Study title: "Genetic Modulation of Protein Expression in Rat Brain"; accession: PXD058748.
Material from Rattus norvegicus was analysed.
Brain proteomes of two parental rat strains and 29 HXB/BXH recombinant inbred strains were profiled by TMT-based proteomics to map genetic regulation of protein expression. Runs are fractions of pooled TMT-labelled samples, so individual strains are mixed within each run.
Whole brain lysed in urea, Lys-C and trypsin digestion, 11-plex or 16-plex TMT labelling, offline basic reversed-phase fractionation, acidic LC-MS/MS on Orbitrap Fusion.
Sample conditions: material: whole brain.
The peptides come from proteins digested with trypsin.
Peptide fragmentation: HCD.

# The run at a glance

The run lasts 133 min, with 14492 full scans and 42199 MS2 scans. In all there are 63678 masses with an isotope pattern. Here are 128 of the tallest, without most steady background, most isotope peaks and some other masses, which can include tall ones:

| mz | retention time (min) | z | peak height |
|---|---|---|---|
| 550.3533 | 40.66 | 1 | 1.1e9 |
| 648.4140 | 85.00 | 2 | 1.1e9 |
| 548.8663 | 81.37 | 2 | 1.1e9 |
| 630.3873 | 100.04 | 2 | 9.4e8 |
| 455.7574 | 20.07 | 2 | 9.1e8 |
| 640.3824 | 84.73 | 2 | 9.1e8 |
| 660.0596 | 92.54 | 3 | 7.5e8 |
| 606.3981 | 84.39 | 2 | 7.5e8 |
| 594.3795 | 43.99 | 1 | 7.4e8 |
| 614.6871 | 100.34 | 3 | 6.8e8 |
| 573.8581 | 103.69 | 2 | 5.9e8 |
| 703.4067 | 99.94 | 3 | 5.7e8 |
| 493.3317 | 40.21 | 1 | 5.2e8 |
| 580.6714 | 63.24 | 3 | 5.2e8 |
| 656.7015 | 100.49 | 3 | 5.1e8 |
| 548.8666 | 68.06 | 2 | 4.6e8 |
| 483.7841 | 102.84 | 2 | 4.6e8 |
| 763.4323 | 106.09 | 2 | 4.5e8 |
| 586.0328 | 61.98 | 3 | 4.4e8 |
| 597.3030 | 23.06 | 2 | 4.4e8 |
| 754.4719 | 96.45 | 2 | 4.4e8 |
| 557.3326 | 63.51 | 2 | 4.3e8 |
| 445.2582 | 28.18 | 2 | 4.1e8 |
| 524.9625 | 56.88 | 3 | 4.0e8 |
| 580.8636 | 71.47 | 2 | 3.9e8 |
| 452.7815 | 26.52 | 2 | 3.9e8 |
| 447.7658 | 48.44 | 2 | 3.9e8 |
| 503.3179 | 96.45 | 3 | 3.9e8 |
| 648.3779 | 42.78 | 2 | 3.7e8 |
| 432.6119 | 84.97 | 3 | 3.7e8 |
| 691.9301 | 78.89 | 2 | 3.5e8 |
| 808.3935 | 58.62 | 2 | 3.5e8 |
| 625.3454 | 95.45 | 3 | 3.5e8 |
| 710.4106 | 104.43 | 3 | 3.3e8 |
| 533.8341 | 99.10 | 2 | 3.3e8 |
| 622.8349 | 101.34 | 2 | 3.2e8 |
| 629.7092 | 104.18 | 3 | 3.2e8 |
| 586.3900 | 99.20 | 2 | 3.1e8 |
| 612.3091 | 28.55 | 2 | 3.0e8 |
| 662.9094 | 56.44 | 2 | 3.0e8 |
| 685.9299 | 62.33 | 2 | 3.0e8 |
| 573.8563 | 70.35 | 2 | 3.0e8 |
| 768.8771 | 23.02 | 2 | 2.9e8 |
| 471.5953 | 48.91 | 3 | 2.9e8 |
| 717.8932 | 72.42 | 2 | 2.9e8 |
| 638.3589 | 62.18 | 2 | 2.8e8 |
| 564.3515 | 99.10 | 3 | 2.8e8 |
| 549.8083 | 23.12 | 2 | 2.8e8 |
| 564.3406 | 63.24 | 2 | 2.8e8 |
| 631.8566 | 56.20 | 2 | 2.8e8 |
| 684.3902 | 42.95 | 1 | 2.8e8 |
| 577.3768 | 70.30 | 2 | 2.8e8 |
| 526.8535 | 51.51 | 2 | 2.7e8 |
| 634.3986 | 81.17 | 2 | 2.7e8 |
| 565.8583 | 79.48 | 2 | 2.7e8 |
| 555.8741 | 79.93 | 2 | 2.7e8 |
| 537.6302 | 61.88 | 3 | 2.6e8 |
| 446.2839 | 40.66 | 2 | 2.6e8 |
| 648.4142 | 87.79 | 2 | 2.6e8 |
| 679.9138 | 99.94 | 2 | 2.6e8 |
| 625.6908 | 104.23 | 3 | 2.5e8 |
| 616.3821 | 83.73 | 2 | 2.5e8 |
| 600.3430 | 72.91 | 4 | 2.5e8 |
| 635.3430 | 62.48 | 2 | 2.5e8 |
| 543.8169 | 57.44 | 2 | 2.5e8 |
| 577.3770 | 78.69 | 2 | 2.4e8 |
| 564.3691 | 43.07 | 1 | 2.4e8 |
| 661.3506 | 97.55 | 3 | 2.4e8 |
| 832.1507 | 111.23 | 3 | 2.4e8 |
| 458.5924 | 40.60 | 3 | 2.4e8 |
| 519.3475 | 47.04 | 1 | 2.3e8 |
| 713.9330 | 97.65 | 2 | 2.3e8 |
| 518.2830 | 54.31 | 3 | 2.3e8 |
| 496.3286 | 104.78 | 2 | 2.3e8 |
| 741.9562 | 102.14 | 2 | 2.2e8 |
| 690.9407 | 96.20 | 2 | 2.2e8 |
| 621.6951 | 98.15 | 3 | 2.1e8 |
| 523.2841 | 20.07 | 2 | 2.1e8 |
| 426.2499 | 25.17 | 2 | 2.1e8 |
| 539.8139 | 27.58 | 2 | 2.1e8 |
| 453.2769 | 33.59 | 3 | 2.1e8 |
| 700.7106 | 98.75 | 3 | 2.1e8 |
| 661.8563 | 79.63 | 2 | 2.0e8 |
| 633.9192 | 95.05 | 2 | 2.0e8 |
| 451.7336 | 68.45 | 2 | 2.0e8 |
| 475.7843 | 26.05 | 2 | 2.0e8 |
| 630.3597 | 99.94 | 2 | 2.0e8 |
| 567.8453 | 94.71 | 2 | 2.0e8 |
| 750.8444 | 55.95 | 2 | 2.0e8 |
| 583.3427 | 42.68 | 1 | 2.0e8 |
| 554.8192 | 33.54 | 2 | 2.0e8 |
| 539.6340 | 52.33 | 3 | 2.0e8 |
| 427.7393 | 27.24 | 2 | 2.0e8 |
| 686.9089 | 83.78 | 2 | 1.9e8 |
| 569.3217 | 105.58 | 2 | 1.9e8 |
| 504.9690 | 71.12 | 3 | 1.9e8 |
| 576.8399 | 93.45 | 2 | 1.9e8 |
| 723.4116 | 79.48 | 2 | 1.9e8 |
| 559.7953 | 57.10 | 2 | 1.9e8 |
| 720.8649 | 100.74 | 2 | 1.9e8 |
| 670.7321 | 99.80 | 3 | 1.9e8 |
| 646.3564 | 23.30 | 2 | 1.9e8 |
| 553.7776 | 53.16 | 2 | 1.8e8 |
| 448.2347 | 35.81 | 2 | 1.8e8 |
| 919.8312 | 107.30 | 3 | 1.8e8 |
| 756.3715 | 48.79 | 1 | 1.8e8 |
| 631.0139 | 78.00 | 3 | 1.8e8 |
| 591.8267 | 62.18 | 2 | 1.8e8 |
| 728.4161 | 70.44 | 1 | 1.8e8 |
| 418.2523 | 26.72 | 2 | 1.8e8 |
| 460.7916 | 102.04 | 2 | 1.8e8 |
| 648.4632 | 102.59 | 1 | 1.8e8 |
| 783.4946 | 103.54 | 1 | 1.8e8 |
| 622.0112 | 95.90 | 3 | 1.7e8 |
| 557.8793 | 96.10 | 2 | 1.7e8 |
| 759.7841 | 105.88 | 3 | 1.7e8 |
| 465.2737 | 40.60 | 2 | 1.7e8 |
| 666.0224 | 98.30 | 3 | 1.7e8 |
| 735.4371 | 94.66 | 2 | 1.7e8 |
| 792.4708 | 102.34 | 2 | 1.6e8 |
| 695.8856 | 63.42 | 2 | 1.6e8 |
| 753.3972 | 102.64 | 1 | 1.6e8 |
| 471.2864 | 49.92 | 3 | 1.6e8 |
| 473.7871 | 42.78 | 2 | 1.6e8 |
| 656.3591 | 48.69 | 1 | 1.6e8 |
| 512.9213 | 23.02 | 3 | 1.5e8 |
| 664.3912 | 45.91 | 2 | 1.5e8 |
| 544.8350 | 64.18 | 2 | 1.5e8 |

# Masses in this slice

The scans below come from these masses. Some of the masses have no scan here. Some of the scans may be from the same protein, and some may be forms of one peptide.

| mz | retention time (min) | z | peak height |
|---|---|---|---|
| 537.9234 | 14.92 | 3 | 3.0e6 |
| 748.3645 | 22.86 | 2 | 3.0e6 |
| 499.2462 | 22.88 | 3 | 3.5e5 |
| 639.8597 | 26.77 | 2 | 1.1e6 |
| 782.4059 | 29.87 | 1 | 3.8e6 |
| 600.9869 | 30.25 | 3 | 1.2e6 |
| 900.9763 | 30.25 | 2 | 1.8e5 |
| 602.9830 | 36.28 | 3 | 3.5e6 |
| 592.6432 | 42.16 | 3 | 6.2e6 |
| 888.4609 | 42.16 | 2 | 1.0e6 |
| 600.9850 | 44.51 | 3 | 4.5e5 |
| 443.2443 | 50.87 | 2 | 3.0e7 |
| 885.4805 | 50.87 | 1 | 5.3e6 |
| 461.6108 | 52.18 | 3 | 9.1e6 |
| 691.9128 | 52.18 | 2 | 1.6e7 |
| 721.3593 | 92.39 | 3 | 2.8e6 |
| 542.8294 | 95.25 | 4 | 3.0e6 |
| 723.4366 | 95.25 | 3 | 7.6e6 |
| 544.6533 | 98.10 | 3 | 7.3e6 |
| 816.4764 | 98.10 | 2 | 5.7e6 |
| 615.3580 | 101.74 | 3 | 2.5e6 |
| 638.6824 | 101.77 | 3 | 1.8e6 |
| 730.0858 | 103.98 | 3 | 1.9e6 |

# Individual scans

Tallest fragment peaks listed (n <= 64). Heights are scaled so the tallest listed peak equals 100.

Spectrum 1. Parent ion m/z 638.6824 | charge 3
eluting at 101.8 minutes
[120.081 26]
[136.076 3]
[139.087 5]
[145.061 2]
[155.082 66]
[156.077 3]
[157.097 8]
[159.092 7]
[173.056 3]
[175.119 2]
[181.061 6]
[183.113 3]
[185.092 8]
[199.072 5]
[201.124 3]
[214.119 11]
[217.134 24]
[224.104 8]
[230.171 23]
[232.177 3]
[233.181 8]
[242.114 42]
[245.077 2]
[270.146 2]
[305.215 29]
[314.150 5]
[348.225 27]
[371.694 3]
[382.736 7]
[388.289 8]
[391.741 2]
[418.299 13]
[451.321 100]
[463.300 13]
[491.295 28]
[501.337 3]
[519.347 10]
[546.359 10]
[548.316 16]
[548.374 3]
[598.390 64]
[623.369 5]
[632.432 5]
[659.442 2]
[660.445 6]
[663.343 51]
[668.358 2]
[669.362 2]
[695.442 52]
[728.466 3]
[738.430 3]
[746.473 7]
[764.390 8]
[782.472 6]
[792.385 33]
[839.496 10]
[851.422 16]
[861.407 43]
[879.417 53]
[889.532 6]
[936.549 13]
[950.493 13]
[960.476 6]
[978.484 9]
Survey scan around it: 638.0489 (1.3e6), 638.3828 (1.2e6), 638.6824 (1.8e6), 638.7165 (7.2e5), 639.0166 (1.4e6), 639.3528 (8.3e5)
Best hit: (+304.21)-WGDESVPGSPFK(+304.21)
How sure: near certain
Source protein: Filamin-C (Flnc, D3ZHA0)
Marked peaks: 451.321: y1 +K(+304.21); 598.390: y2 +F; 695.442: y3 +P; 348.225: y3++; 782.472: y4 +S; 391.741: y4++; 839.496: y5 +G; 936.549: y6 +P; 491.295: b1 +(+304.21)-W; 548.316: b2 +G; 663.343: b3 +D; 792.385: b4 +E; 879.417: b5 +S; 978.484: b6 +V; 382.736: y4-H2O++; 861.407: b5-H2O; 960.476: b6-H2O; 463.300: a1; 764.390: a4; 851.422: a5; 950.493: a6; 145.061: internal GS; 155.082: internal PG; 157.097: internal SP-CO; 173.056: internal GD; 185.092: internal SP; 224.104: internal PGS-H2O; 242.114: internal PGS; 245.077: internal DE; 120.081: Imm-F; 159.092: Imm-W; 305.215: intact tag

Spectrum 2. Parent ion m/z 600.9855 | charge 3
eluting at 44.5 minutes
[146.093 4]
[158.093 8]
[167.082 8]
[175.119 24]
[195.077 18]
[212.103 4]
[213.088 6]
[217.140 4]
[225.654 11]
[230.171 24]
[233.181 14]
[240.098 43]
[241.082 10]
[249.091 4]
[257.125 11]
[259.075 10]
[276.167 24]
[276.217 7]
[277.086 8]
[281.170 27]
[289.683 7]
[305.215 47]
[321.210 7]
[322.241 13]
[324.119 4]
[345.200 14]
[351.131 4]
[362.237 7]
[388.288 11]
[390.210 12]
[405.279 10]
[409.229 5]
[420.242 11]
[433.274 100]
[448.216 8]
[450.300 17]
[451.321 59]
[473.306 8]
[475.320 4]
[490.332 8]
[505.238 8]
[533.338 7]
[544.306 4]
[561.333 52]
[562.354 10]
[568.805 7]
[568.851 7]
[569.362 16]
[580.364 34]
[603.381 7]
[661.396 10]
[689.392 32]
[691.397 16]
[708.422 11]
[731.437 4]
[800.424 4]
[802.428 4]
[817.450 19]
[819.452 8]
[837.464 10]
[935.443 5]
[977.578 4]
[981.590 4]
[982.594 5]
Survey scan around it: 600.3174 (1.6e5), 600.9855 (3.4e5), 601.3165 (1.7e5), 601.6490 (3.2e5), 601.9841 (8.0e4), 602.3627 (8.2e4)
Best hit: (+304.21)-QQQQM(+15.99)EQEK(+304.21)
How sure: near certain
Source protein: Plectin (Plec, P30427)
Marked peaks: 451.321: y1 +K(+304.21); 580.364: y2 +E; 708.422: y3 +Q; 837.464: y4 +E; 433.274: b1 +(+304.21)-Q; 561.333: b2 +Q; 689.392: b3 +Q; 817.450: b4 +Q; 562.354: y2-H2O; 691.397: y3-NH3; 819.452: y4-H2O; 544.306: b2-NH3; 800.424: b4-NH3; 405.279: a1; 533.338: a2; 661.396: a3; 249.091: internal M(+15.99)E-CO; 257.125: internal QQ; 259.075: internal M(+15.99)E-H2O; 277.086: internal M(+15.99)E; 305.215: intact tag

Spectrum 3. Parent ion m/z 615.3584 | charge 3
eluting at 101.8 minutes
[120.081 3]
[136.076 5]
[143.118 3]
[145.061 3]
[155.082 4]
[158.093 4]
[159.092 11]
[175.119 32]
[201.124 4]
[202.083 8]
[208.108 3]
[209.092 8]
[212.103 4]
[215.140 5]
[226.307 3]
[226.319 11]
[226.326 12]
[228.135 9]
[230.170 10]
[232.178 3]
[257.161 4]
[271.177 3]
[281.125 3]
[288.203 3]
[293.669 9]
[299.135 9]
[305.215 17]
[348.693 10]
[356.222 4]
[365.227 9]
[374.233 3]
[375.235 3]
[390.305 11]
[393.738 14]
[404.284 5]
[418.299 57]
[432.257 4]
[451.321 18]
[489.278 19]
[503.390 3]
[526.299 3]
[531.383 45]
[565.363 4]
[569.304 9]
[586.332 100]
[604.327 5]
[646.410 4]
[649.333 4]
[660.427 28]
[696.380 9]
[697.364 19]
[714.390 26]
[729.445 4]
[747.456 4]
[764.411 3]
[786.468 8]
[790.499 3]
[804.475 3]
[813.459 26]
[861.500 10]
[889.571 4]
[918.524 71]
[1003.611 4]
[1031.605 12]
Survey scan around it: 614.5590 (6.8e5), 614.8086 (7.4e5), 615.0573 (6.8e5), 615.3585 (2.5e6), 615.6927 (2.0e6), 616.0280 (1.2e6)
Best hit: (+304.21)-LLESGGGLVQPGGSLR
How sure: near certain
Source protein: Ig-like domain-containing protein (AABR07065782.1, F1LWD0)
Marked peaks: 175.119: y1 +R; 288.203: y2 +L; 375.235: y3 +S; 432.257: y4 +G; 489.278: y5 +G; 586.332: y6 +P; 293.669: y6++; 714.390: y7 +Q; 813.459: y8 +V; 418.299: b1 +(+304.21)-L; 531.383: b2 +L; 660.427: b3 +E; 747.456: b4 +S; 804.475: b5 +G; 861.500: b6 +G; 918.524: b7 +G; 1031.605: b8 +L; 158.093: y1-NH3; 271.177: y2-NH3; 569.304: y6-NH3; 696.380: y7-H2O; 697.364: y7-NH3; 348.693: y7-H2O++; 729.445: b4-H2O; 786.468: b5-H2O; 390.305: a1; 503.390: a2; 1003.611: a8; 145.061: internal SG; 155.082: internal PG; 201.124: internal SL; 202.083: internal SGG; 212.103: internal PGG; 228.135: internal VQ; 299.135: internal PGGS; 305.215: intact tag

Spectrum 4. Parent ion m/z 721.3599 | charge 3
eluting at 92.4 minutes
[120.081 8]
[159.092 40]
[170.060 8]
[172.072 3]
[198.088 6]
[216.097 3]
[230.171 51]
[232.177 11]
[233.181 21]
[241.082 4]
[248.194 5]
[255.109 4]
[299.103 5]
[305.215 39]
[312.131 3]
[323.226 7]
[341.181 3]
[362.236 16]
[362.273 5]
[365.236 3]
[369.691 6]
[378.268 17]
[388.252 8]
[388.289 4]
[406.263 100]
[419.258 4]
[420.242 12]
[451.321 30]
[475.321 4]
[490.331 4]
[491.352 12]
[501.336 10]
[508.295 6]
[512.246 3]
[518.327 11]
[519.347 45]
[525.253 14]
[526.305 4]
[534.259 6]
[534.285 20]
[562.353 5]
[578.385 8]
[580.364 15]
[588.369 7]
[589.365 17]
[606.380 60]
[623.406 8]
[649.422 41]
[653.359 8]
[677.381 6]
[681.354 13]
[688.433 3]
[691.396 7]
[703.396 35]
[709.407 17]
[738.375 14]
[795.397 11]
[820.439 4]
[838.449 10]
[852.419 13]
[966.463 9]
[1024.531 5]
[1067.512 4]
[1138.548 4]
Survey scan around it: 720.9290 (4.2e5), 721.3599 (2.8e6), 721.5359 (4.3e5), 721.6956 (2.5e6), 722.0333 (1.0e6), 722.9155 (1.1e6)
Best hit: (+304.21)-DNFGGGNTAWEEEK(+304.21)
How sure: near certain
Source protein: Protein disulfide isomerase Creld1 (Creld1, Q4V7F2)
Marked peaks: 451.321: y1 +K(+304.21); 580.364: y2 +E; 709.407: y3 +E; 838.449: y4 +E; 1024.531: y5 +W; 420.242: b1 +(+304.21)-D; 534.285: b2 +N; 681.354: b3 +F; 738.375: b4 +G; 795.397: b5 +G; 852.419: b6 +G; 966.463: b7 +N; 1067.512: b8 +T; 1138.548: b9 +A; 562.353: y2-H2O; 691.396: y3-H2O; 820.439: y4-H2O; 653.359: a3; 172.072: internal GGG; 120.081: Imm-F; 159.092: Imm-W; 305.215: intact tag

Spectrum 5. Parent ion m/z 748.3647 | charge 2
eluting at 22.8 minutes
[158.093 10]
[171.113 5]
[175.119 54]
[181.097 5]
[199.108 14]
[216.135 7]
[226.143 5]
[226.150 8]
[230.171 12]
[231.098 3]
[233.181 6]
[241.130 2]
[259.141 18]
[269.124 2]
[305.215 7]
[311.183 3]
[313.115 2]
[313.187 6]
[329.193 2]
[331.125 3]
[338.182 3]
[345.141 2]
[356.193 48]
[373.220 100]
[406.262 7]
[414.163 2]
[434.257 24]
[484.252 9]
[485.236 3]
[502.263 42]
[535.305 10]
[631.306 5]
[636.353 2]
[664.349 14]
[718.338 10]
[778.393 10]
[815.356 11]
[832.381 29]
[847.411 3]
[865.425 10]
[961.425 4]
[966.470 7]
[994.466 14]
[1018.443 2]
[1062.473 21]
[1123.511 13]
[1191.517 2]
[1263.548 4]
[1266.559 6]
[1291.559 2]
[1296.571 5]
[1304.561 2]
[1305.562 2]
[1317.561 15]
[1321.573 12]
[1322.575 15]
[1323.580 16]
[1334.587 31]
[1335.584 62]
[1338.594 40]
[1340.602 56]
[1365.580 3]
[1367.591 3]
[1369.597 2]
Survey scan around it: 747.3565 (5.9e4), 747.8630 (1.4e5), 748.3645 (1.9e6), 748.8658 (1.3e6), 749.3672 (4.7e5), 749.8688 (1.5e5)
Best hit: (+304.21)-ETENSEEPTR
How sure: near certain
Source protein: Voltage-dependent N-type calcium channel subunit alpha-1B (Cacna1b, Q02294)
Marked peaks: 175.119: y1 +R; 373.220: y3 +PT; 502.263: y4 +E; 631.306: y5 +E; 718.338: y6 +S; 832.381: y7 +N; 961.425: y8 +E; 1062.473: y9 +T; 434.257: b1 +(+304.21)-E; 535.305: b2 +T; 664.349: b3 +E; 778.393: b4 +N; 865.425: b5 +S; 994.466: b6 +E; 1123.511: b7 +E; 158.093: y1-NH3; 259.141: y2-NH3; 356.193: y3-NH3; 484.252: y4-H2O; 485.236: y4-NH3; 815.356: y7-NH3; 847.411: b5-H2O; 406.262: a1; 636.353: a3; 966.470: a6; 171.113: internal PT-CO; 181.097: internal PT-H2O; 199.108: internal PT; 231.098: internal TE; 313.115: internal ENS-H2O; 331.125: internal ENS; 345.141: internal TEN; 305.215: intact tag

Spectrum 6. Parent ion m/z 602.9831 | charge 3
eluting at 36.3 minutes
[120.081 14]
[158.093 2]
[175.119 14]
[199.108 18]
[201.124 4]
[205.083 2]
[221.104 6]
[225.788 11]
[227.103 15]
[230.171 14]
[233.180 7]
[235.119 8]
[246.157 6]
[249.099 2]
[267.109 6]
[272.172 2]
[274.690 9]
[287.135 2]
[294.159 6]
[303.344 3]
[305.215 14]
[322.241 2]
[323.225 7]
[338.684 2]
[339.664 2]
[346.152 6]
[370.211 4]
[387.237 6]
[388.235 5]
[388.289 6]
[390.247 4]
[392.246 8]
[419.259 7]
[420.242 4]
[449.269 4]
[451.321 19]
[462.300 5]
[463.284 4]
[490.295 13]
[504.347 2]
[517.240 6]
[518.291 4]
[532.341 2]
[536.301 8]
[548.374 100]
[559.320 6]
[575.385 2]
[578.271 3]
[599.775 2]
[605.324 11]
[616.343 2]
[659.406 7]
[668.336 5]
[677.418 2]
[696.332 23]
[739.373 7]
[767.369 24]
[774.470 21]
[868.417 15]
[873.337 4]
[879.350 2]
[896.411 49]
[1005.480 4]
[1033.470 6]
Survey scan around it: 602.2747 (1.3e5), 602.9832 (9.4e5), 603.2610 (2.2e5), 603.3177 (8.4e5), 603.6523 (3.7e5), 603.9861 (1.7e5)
Best hit: (+304.21)-SGSC(+57.02)AEHPEPK(+304.21)
How sure: near certain
Source protein: Ras association (RalGDS/AF-6) and pleckstrin homology domains 1 (Raph1, A0A8I6A272)
Marked peaks: 451.321: y1 +K(+304.21); 548.374: y2 +P; 274.690: y2++; 677.418: y3 +E; 774.470: y4 +P; 392.246: b1 +(+304.21)-S; 449.269: b2 +G; 536.301: b3 +S; 696.332: b4 +C(+57.02); 767.369: b5 +A; 896.411: b6 +E; 1033.470: b7 +H; 517.240: b7++; 659.406: y3-H2O; 518.291: b3-H2O; 668.336: a4; 739.373: a5; 868.417: a6; 1005.480: a7; 199.108: internal PE-CO; 227.103: internal PE; 235.119: internal HP; 249.099: internal EH-H2O; 267.109: internal EH; 305.215: intact tag

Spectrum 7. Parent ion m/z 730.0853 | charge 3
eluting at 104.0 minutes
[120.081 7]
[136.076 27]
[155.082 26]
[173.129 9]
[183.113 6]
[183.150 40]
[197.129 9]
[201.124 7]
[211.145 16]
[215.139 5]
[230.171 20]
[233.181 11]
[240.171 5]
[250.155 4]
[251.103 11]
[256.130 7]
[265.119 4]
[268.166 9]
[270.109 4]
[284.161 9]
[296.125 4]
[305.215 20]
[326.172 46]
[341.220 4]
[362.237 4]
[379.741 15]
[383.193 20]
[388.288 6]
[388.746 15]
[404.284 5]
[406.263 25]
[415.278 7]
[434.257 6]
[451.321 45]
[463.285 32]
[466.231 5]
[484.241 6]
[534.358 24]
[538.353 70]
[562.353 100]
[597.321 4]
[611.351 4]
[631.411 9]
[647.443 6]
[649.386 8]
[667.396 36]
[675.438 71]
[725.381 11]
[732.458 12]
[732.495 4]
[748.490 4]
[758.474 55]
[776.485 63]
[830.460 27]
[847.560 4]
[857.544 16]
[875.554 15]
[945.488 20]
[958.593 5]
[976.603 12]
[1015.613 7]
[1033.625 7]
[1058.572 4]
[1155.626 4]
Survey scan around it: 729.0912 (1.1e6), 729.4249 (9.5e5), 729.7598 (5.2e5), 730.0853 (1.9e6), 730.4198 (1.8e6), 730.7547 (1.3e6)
Best hit: (+304.21)-TGVLTVTGPLDYESK(+304.21)
How sure: near certain
Source protein: Protocadherin Fat 2 (Fat2, O88277)
Marked peaks: 451.321: y1 +K(+304.21); 538.353: y2 +S; 667.396: y3 +E; 830.460: y4 +Y; 945.488: y5 +D; 1058.572: y6 +L; 1155.626: y7 +P; 406.263: b1 +(+304.21)-T; 463.285: b2 +G; 562.353: b3 +V; 675.438: b4 +L; 776.485: b5 +T; 875.554: b6 +V; 976.603: b7 +T; 1033.625: b8 +G; 649.386: y3-H2O; 758.474: b5-H2O; 857.544: b6-H2O; 958.593: b7-H2O; 1015.613: b8-H2O; 534.358: a3; 647.443: a4; 748.490: a5; 847.560: a6; 155.082: internal GP; 173.129: internal TV-CO; 183.113: internal TV-H2O; 183.150: internal PL-CO; 197.129: internal LT-H2O; 201.124: internal TV; 211.145: internal PL; 215.139: internal LT; 256.130: internal TGP; 268.166: internal GPL; 326.172: internal PLD; 383.193: internal GPLD; 136.076: Imm-Y; 305.215: intact tag

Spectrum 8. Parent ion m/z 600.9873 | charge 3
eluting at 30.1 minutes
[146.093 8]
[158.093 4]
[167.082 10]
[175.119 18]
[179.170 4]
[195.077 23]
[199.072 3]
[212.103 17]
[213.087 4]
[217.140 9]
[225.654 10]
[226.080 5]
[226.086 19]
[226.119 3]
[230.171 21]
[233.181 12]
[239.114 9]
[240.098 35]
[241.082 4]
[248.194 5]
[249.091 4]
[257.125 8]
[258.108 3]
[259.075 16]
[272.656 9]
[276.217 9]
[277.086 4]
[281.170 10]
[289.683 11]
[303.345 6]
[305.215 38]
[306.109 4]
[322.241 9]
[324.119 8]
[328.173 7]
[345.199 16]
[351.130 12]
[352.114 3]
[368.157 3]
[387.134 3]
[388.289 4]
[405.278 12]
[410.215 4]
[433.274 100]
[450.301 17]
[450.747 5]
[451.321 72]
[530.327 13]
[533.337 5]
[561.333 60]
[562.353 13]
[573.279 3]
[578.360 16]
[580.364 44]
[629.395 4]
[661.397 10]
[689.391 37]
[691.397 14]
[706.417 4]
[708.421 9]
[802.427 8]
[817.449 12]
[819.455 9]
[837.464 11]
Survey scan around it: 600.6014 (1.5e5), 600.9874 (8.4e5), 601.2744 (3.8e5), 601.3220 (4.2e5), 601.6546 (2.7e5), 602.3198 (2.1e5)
The same precursor as scan 2, but 14 min earlier. The peaks in common include that scan's b1, b2, b3, b4, y1, y2, y3 and y4.
Best hit: (+304.21)-QQQQM(+15.99)EQEK(+304.21)
How sure: near certain
Source protein: Plectin (Plec, P30427)
Marked peaks: 451.321: y1 +K(+304.21); 580.364: y2 +E; 708.421: y3 +Q; 837.464: y4 +E; 433.274: b1 +(+304.21)-Q; 561.333: b2 +Q; 689.391: b3 +Q; 817.449: b4 +Q; 562.353: y2-H2O; 691.397: y3-NH3; 819.455: y4-H2O; 405.278: a1; 533.337: a2; 661.397: a3; 240.098: internal EQ-H2O; 249.091: internal M(+15.99)E-CO; 257.125: internal QQ; 258.108: internal EQ; 259.075: internal M(+15.99)E-H2O; 277.086: internal M(+15.99)E; 305.215: intact tag

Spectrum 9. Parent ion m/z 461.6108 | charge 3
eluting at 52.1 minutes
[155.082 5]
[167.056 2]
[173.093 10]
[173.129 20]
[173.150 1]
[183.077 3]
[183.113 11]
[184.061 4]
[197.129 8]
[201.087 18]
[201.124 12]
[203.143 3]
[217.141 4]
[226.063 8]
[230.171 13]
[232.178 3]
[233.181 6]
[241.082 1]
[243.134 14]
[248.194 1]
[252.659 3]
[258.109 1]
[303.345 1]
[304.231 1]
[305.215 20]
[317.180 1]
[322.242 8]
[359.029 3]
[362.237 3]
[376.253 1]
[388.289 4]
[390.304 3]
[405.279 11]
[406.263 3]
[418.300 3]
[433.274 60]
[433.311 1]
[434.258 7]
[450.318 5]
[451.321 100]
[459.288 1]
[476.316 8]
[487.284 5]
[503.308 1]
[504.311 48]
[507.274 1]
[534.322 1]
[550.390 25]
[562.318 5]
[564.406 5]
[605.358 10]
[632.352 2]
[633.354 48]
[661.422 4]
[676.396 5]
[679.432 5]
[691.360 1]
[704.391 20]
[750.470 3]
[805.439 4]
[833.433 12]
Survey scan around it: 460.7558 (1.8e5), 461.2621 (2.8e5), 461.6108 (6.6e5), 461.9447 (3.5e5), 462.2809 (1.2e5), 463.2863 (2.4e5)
Best hit: (+304.21)-QAEAEVK(+304.21)
How sure: near certain
Source protein: UBX domain-containing protein 4 (Ubxn4, Q5HZY0)
Marked peaks: 451.321: y1 +K(+304.21); 550.390: y2 +V; 679.432: y3 +E; 750.470: y4 +A; 433.274: b1 +(+304.21)-Q; 504.311: b2 +A; 633.354: b3 +E; 704.391: b4 +A; 833.433: b5 +E; 433.311: y1-H2O; 661.422: y3-H2O; 487.284: b2-NH3; 405.279: a1; 476.316: a2; 605.358: a3; 676.396: a4; 805.439: a5; 173.093: internal AE-CO; 183.077: internal AE-H2O; 201.087: internal AE; 305.215: intact tag

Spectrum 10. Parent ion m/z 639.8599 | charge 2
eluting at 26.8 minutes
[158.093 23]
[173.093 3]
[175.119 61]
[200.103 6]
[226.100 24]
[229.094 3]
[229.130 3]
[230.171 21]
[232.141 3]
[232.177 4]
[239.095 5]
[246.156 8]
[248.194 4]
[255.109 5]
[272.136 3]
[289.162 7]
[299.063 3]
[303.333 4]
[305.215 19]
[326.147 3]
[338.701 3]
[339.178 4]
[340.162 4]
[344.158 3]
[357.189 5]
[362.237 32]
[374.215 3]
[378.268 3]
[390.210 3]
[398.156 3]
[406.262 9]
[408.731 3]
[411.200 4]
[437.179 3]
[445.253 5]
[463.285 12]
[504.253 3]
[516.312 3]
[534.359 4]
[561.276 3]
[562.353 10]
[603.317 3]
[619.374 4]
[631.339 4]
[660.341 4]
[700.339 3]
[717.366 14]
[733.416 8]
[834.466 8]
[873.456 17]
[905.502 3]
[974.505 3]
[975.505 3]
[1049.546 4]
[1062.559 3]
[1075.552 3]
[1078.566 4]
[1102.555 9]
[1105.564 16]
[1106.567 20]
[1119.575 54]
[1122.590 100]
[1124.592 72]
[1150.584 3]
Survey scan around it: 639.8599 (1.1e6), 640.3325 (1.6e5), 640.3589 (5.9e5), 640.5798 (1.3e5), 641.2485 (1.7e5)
Best hit: (+304.21)-TGVGGGTAQAR
How sure: near certain
Source protein: Kin of IRRE-like protein 2 (Kirrel2, D4A934)
Marked peaks: 175.119: y1 +R; 246.156: y2 +A; 374.215: y3 +Q; 445.253: y4 +A; 603.317: y6 +GT; 660.341: y7 +G; 717.366: y8 +G; 873.456: y10 +GV; 406.262: b1 +(+304.21)-T; 463.285: b2 +G; 562.353: b3 +V; 619.374: b4 +G; 733.416: b6 +GG; 834.466: b7 +T; 905.502: b8 +A; 158.093: y1-NH3; 229.130: y2-NH3; 357.189: y3-NH3; 700.339: y8-NH3; 378.268: a1; 534.359: a3; 631.339: precursor-NH3++; 305.215: intact tag

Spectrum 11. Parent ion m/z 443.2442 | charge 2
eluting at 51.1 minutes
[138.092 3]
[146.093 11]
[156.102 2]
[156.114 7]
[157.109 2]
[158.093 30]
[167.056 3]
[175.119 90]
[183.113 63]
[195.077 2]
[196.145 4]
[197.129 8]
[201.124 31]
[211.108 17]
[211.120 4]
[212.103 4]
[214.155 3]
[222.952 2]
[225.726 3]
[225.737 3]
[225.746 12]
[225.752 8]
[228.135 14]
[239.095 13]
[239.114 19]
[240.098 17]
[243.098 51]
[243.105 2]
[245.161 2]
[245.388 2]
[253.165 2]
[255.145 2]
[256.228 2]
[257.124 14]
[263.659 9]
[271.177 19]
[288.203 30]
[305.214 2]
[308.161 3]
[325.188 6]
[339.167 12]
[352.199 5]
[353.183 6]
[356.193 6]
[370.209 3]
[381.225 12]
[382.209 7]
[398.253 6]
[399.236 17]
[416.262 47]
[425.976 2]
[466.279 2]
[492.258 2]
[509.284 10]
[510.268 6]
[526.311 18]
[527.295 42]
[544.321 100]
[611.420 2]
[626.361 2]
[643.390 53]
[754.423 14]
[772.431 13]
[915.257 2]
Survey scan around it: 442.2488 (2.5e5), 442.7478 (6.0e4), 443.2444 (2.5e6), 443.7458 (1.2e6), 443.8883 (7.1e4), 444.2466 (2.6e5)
Best hit: (+42.01)-AEVQQLR
How sure: near certain
Source protein: Protein FAM136A (Fam136a, B0BN94)
Marked peaks: 175.119: y1 +R; 288.203: y2 +L; 416.262: y3 +Q; 544.321: y4 +Q; 643.390: y5 +V; 772.431: y6 +E; 243.098: b2 +(+42.01)-AE; 157.109: y1-H2O; 158.093: y1-NH3; 271.177: y2-NH3; 398.253: y3-H2O; 399.236: y3-NH3; 526.311: y4-H2O; 527.295: y4-NH3; 626.361: y5-NH3; 754.423: y6-H2O; 228.135: internal VQ; 257.124: internal QQ; 356.193: internal VQQ; 370.209: internal QQL

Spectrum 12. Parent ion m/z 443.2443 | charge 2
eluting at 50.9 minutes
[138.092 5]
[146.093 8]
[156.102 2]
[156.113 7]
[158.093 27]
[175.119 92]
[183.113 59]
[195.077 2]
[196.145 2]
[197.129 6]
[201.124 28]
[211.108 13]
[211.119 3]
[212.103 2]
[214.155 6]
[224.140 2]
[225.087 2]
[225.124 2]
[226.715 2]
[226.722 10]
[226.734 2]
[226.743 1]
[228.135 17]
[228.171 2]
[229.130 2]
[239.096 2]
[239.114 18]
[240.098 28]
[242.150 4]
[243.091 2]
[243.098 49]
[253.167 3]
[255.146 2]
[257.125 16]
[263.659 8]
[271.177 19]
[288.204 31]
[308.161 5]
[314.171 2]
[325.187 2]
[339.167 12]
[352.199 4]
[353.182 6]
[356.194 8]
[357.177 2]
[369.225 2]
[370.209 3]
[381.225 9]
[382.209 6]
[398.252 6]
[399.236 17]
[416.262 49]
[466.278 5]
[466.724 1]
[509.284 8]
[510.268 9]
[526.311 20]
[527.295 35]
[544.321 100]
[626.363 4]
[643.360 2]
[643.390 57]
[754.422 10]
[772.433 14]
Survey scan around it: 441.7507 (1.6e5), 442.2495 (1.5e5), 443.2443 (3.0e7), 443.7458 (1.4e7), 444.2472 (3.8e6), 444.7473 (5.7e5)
The same precursor as scan 11 and at about the same time. The peaks in common include that scan's b2, y1, y2, y3, y4, y5 and y6.
Best hit: (+42.01)-AEVQQLR
How sure: near certain
Source protein: Protein FAM136A (Fam136a, B0BN94)
Marked peaks: 175.119: y1 +R; 288.204: y2 +L; 416.262: y3 +Q; 544.321: y4 +Q; 643.390: y5 +V; 772.433: y6 +E; 243.098: b2 +(+42.01)-AE; 158.093: y1-NH3; 271.177: y2-NH3; 398.252: y3-H2O; 399.236: y3-NH3; 526.311: y4-H2O; 527.295: y4-NH3; 626.363: y5-NH3; 754.422: y6-H2O; 225.087: b2-H2O; 314.171: a3; 214.155: internal QL-CO; 228.135: internal VQ; 229.130: internal QQ-CO; 242.150: internal QL; 257.125: internal QQ; 339.167: internal EVQ-H2O; 356.194: internal VQQ; 357.177: internal EVQ; 370.209: internal QQL

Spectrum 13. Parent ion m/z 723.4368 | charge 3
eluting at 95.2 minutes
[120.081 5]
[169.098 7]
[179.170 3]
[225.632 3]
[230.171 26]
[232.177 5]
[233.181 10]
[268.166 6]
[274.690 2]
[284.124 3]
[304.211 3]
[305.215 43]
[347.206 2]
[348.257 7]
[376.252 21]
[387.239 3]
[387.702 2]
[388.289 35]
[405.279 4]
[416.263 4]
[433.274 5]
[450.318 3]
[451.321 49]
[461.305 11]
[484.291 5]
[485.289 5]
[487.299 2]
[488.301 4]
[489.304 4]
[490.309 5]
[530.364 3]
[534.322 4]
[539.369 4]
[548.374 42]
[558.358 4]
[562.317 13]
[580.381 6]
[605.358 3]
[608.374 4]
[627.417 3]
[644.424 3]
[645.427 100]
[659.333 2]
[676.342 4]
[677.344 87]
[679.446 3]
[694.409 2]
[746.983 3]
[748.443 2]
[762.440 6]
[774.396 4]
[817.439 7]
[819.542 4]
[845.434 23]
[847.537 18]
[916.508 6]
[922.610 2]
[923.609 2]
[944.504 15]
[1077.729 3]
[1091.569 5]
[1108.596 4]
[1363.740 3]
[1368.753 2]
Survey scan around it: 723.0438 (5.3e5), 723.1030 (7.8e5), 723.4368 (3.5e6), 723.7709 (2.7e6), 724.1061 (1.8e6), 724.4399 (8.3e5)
Best hit: (+304.21)-AGEDPAVFK(+304.21)PPK(+304.21)
How sure: near certain
Source protein: Putative monooxygenase p33MONOX (P33monox, Q5U2R6)
Marked peaks: 451.321: y1 +K(+304.21); 548.374: y2 +P; 274.690: y2++; 645.427: y3 +P; 1077.729: y4 +K(+304.21); 539.369: y4++; 376.252: b1 +(+304.21)-A; 433.274: b2 +G; 562.317: b3 +E; 677.344: b4 +D; 774.396: b5 +P; 845.434: b6 +A; 944.504: b7 +V; 1091.569: b8 +F; 762.440: b9++ +K(+304.21); 530.364: y2-H2O; 627.417: y3-H2O; 659.333: b4-H2O; 348.257: a1; 405.279: a2; 534.322: a3; 817.439: a6; 916.508: a7; 169.098: internal PA; 268.166: internal PAV; 284.124: internal DPA; 580.381: internal FK(+304.21); 679.446: internal VFK(+304.21); 847.537: internal PAVFK(+304.21); 120.081: Imm-F; 305.215: intact tag

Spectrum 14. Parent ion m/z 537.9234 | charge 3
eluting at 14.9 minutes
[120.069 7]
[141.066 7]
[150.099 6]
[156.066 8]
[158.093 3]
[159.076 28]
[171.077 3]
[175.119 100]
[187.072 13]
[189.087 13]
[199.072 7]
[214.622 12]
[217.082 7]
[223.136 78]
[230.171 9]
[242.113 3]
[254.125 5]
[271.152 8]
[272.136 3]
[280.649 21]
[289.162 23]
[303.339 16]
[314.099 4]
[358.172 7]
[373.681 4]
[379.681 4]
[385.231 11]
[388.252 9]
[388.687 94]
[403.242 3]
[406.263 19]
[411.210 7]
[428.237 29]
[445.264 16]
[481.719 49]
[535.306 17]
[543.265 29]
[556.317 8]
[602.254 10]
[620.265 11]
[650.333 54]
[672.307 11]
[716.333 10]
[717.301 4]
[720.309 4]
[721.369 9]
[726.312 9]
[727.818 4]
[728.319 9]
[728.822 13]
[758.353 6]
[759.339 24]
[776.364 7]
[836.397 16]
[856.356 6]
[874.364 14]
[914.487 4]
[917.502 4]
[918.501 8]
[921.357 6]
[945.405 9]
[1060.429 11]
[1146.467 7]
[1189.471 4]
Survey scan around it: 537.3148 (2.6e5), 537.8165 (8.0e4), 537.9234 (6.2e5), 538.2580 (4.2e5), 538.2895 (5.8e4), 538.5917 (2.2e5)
Best hit: (+304.21)-TEDADSEDNRR
How sure: near certain
Source protein: Protocadherin Fat 2 (Fat2, O88277)
Marked peaks: 175.119: y1 +R; 445.264: y3 +NR; 223.136: y3++; 280.649: y4++ +D; 776.364: y6 +SE; 388.687: y6++; 481.719: y8++ +AD; 406.263: b1 +(+304.21)-T; 535.306: b2 +E; 650.333: b3 +D; 721.369: b4 +A; 836.397: b5 +D; 158.093: y1-NH3; 428.237: y3-NH3; 214.622: y3-NH3++; 543.265: y4-NH3; 272.136: y4-NH3++; 672.307: y5-NH3; 758.353: y6-H2O; 759.339: y6-NH3; 379.681: y6-H2O++; 874.364: y7-NH3; 945.405: y8-NH3; 1060.429: y9-NH3; 1189.471: y10-NH3; 159.076: internal DA-CO; 187.072: internal DA; 189.087: internal SE-CO; 199.072: internal SE-H2O; 217.082: internal SE; 271.152: internal NR

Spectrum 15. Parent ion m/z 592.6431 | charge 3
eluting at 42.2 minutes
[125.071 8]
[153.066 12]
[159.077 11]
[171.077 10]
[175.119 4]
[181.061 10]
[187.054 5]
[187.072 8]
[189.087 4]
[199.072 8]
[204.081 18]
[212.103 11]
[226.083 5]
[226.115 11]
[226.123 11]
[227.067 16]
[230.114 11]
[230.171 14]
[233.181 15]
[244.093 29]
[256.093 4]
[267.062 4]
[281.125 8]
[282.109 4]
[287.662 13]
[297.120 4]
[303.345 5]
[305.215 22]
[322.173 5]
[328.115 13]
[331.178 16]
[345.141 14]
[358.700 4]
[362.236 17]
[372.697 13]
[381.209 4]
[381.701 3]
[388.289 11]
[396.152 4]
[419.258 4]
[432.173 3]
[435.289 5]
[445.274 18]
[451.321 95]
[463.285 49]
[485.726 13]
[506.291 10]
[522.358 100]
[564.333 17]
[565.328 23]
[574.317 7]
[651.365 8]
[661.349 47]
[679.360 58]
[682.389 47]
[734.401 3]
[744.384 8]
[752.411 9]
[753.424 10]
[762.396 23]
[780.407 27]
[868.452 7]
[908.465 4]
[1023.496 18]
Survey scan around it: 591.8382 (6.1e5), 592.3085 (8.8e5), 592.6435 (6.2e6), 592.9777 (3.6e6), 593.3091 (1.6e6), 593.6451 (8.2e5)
Best hit: (+304.21)-GTESTQDAC(+57.02)AK(+304.21)
How sure: near certain
Source protein: Ankyrin repeat and sterile alpha motif domain containing 1A (Anks1a, A0A8I6AJG9)
Marked peaks: 451.321: y1 +K(+304.21); 522.358: y2 +A; 682.389: y3 +C(+57.02); 753.424: y4 +A; 868.452: y5 +D; 362.236: b1 +(+304.21)-G; 463.285: b2 +T; 679.360: b4 +ES; 780.407: b5 +T; 908.465: b6 +Q; 1023.496: b7 +D; 445.274: b2-H2O; 574.317: b3-H2O; 661.349: b4-H2O; 762.396: b5-H2O; 435.289: a2; 564.333: a3; 651.365: a4; 752.411: a5; 159.077: internal DA-CO; 171.077: internal ST-H2O; 187.072: internal DA; 189.087: internal ST; 212.103: internal TQ-H2O; 230.114: internal TQ; 244.093: internal QD; 345.141: internal TQD; 432.173: internal STQD; 305.215: intact tag

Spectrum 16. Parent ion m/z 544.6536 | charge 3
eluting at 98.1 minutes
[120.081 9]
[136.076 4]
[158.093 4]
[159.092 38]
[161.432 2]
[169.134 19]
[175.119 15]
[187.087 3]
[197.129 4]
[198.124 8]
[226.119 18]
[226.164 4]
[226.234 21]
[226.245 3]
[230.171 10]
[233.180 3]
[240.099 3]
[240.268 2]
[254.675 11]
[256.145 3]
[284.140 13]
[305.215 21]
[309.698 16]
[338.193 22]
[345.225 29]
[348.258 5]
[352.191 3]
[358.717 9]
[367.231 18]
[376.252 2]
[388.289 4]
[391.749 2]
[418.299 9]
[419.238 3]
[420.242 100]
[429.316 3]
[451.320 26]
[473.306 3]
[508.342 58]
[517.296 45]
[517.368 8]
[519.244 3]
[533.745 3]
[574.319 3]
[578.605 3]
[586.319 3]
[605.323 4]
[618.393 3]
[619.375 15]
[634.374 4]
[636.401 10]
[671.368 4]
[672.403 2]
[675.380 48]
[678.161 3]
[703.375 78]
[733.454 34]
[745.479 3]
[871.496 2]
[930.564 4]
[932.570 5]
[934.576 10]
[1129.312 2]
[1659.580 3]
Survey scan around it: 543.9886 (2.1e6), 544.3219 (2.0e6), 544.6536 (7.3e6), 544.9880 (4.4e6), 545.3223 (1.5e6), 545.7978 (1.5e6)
Best hit: (+304.21)-DPWPVPQGK(+304.21)
How sure: near certain
Source protein: Protein transport protein SEC23 (Sec23a, F7F6X6)
Marked peaks: 451.320: y1 +K(+304.21); 226.164: y1++; 508.342: y2 +G; 254.675: y2++; 636.401: y3 +Q; 733.454: y4 +P; 367.231: y4++; 420.242: b1 +(+304.21)-D; 517.296: b2 +P; 703.375: b3 +W; 618.393: y3-H2O; 619.375: y3-NH3; 358.717: y4-NH3++; 675.380: a3; 169.134: internal PV-CO; 197.129: internal PV; 198.124: internal PQ-CO; 226.119: internal PQ; 256.145: internal PW-CO; 284.140: internal PW; 159.092: Imm-W; 305.215: intact tag

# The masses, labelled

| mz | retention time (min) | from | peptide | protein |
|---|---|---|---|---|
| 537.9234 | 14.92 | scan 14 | (+304.21)-TEDADSEDNRR | Fat2 |
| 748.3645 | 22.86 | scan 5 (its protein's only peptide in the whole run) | (+304.21)-ETENSEEPTR | Cacna1b (rests on one peptide) |
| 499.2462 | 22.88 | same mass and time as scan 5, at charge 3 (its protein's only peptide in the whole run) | (+304.21)-ETENSEEPTR | Cacna1b (rests on one peptide) |
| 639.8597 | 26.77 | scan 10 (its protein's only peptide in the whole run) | (+304.21)-TGVGGGTAQAR | Kirrel2 (rests on one peptide) |
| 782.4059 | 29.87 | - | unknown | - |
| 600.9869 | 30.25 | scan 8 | (+304.21)-QQQQM(+15.99)EQEK(+304.21) | Plec |
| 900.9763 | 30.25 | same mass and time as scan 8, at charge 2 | (+304.21)-QQQQM(+15.99)EQEK(+304.21) | Plec |
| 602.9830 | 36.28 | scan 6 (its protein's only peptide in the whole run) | (+304.21)-SGSC(+57.02)AEHPEPK(+304.21) | Raph1 (rests on one peptide) |
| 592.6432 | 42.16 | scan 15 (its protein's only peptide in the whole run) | (+304.21)-GTESTQDAC(+57.02)AK(+304.21) | Anks1a (rests on one peptide) |
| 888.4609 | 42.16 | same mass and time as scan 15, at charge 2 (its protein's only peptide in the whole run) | (+304.21)-GTESTQDAC(+57.02)AK(+304.21) | Anks1a (rests on one peptide) |
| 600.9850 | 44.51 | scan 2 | (+304.21)-QQQQM(+15.99)EQEK(+304.21) | Plec |
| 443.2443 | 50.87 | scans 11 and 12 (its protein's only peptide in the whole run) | (+42.01)-AEVQQLR | Fam136a (rests on one peptide) |
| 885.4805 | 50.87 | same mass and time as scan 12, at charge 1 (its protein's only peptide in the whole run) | (+42.01)-AEVQQLR | Fam136a (rests on one peptide) |
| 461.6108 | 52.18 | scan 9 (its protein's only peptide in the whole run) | (+304.21)-QAEAEVK(+304.21) | Ubxn4 (rests on one peptide) |
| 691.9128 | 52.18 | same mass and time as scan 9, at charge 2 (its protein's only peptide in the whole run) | (+304.21)-QAEAEVK(+304.21) | Ubxn4 (rests on one peptide) |
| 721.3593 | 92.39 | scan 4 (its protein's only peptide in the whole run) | (+304.21)-DNFGGGNTAWEEEK(+304.21) | Creld1 (rests on one peptide) |
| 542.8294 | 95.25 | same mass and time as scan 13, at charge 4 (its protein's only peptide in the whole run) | (+304.21)-AGEDPAVFK(+304.21)PPK(+304.21) | P33monox (rests on one peptide) |
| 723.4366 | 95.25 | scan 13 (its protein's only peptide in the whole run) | (+304.21)-AGEDPAVFK(+304.21)PPK(+304.21) | P33monox (rests on one peptide) |
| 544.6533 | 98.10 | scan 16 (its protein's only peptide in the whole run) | (+304.21)-DPWPVPQGK(+304.21) | Sec23a (rests on one peptide) |
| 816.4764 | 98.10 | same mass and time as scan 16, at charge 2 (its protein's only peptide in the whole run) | (+304.21)-DPWPVPQGK(+304.21) | Sec23a (rests on one peptide) |
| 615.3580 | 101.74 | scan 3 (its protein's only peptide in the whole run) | (+304.21)-LLESGGGLVQPGGSLR | Ig-like domain-containing protein (F1LWD0) (rests on one peptide) |
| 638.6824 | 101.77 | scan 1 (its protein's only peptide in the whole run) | (+304.21)-WGDESVPGSPFK(+304.21) | Flnc (rests on one peptide) |
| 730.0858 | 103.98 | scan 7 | (+304.21)-TGVLTVTGPLDYESK(+304.21) | Fat2 |

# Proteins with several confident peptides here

- Scans 7 and 14: 2 peptides of Protocadherin Fat 2 (Fat2, O88277). These scans cover residues 844-854 and 2222-2236 of its 4351 residues.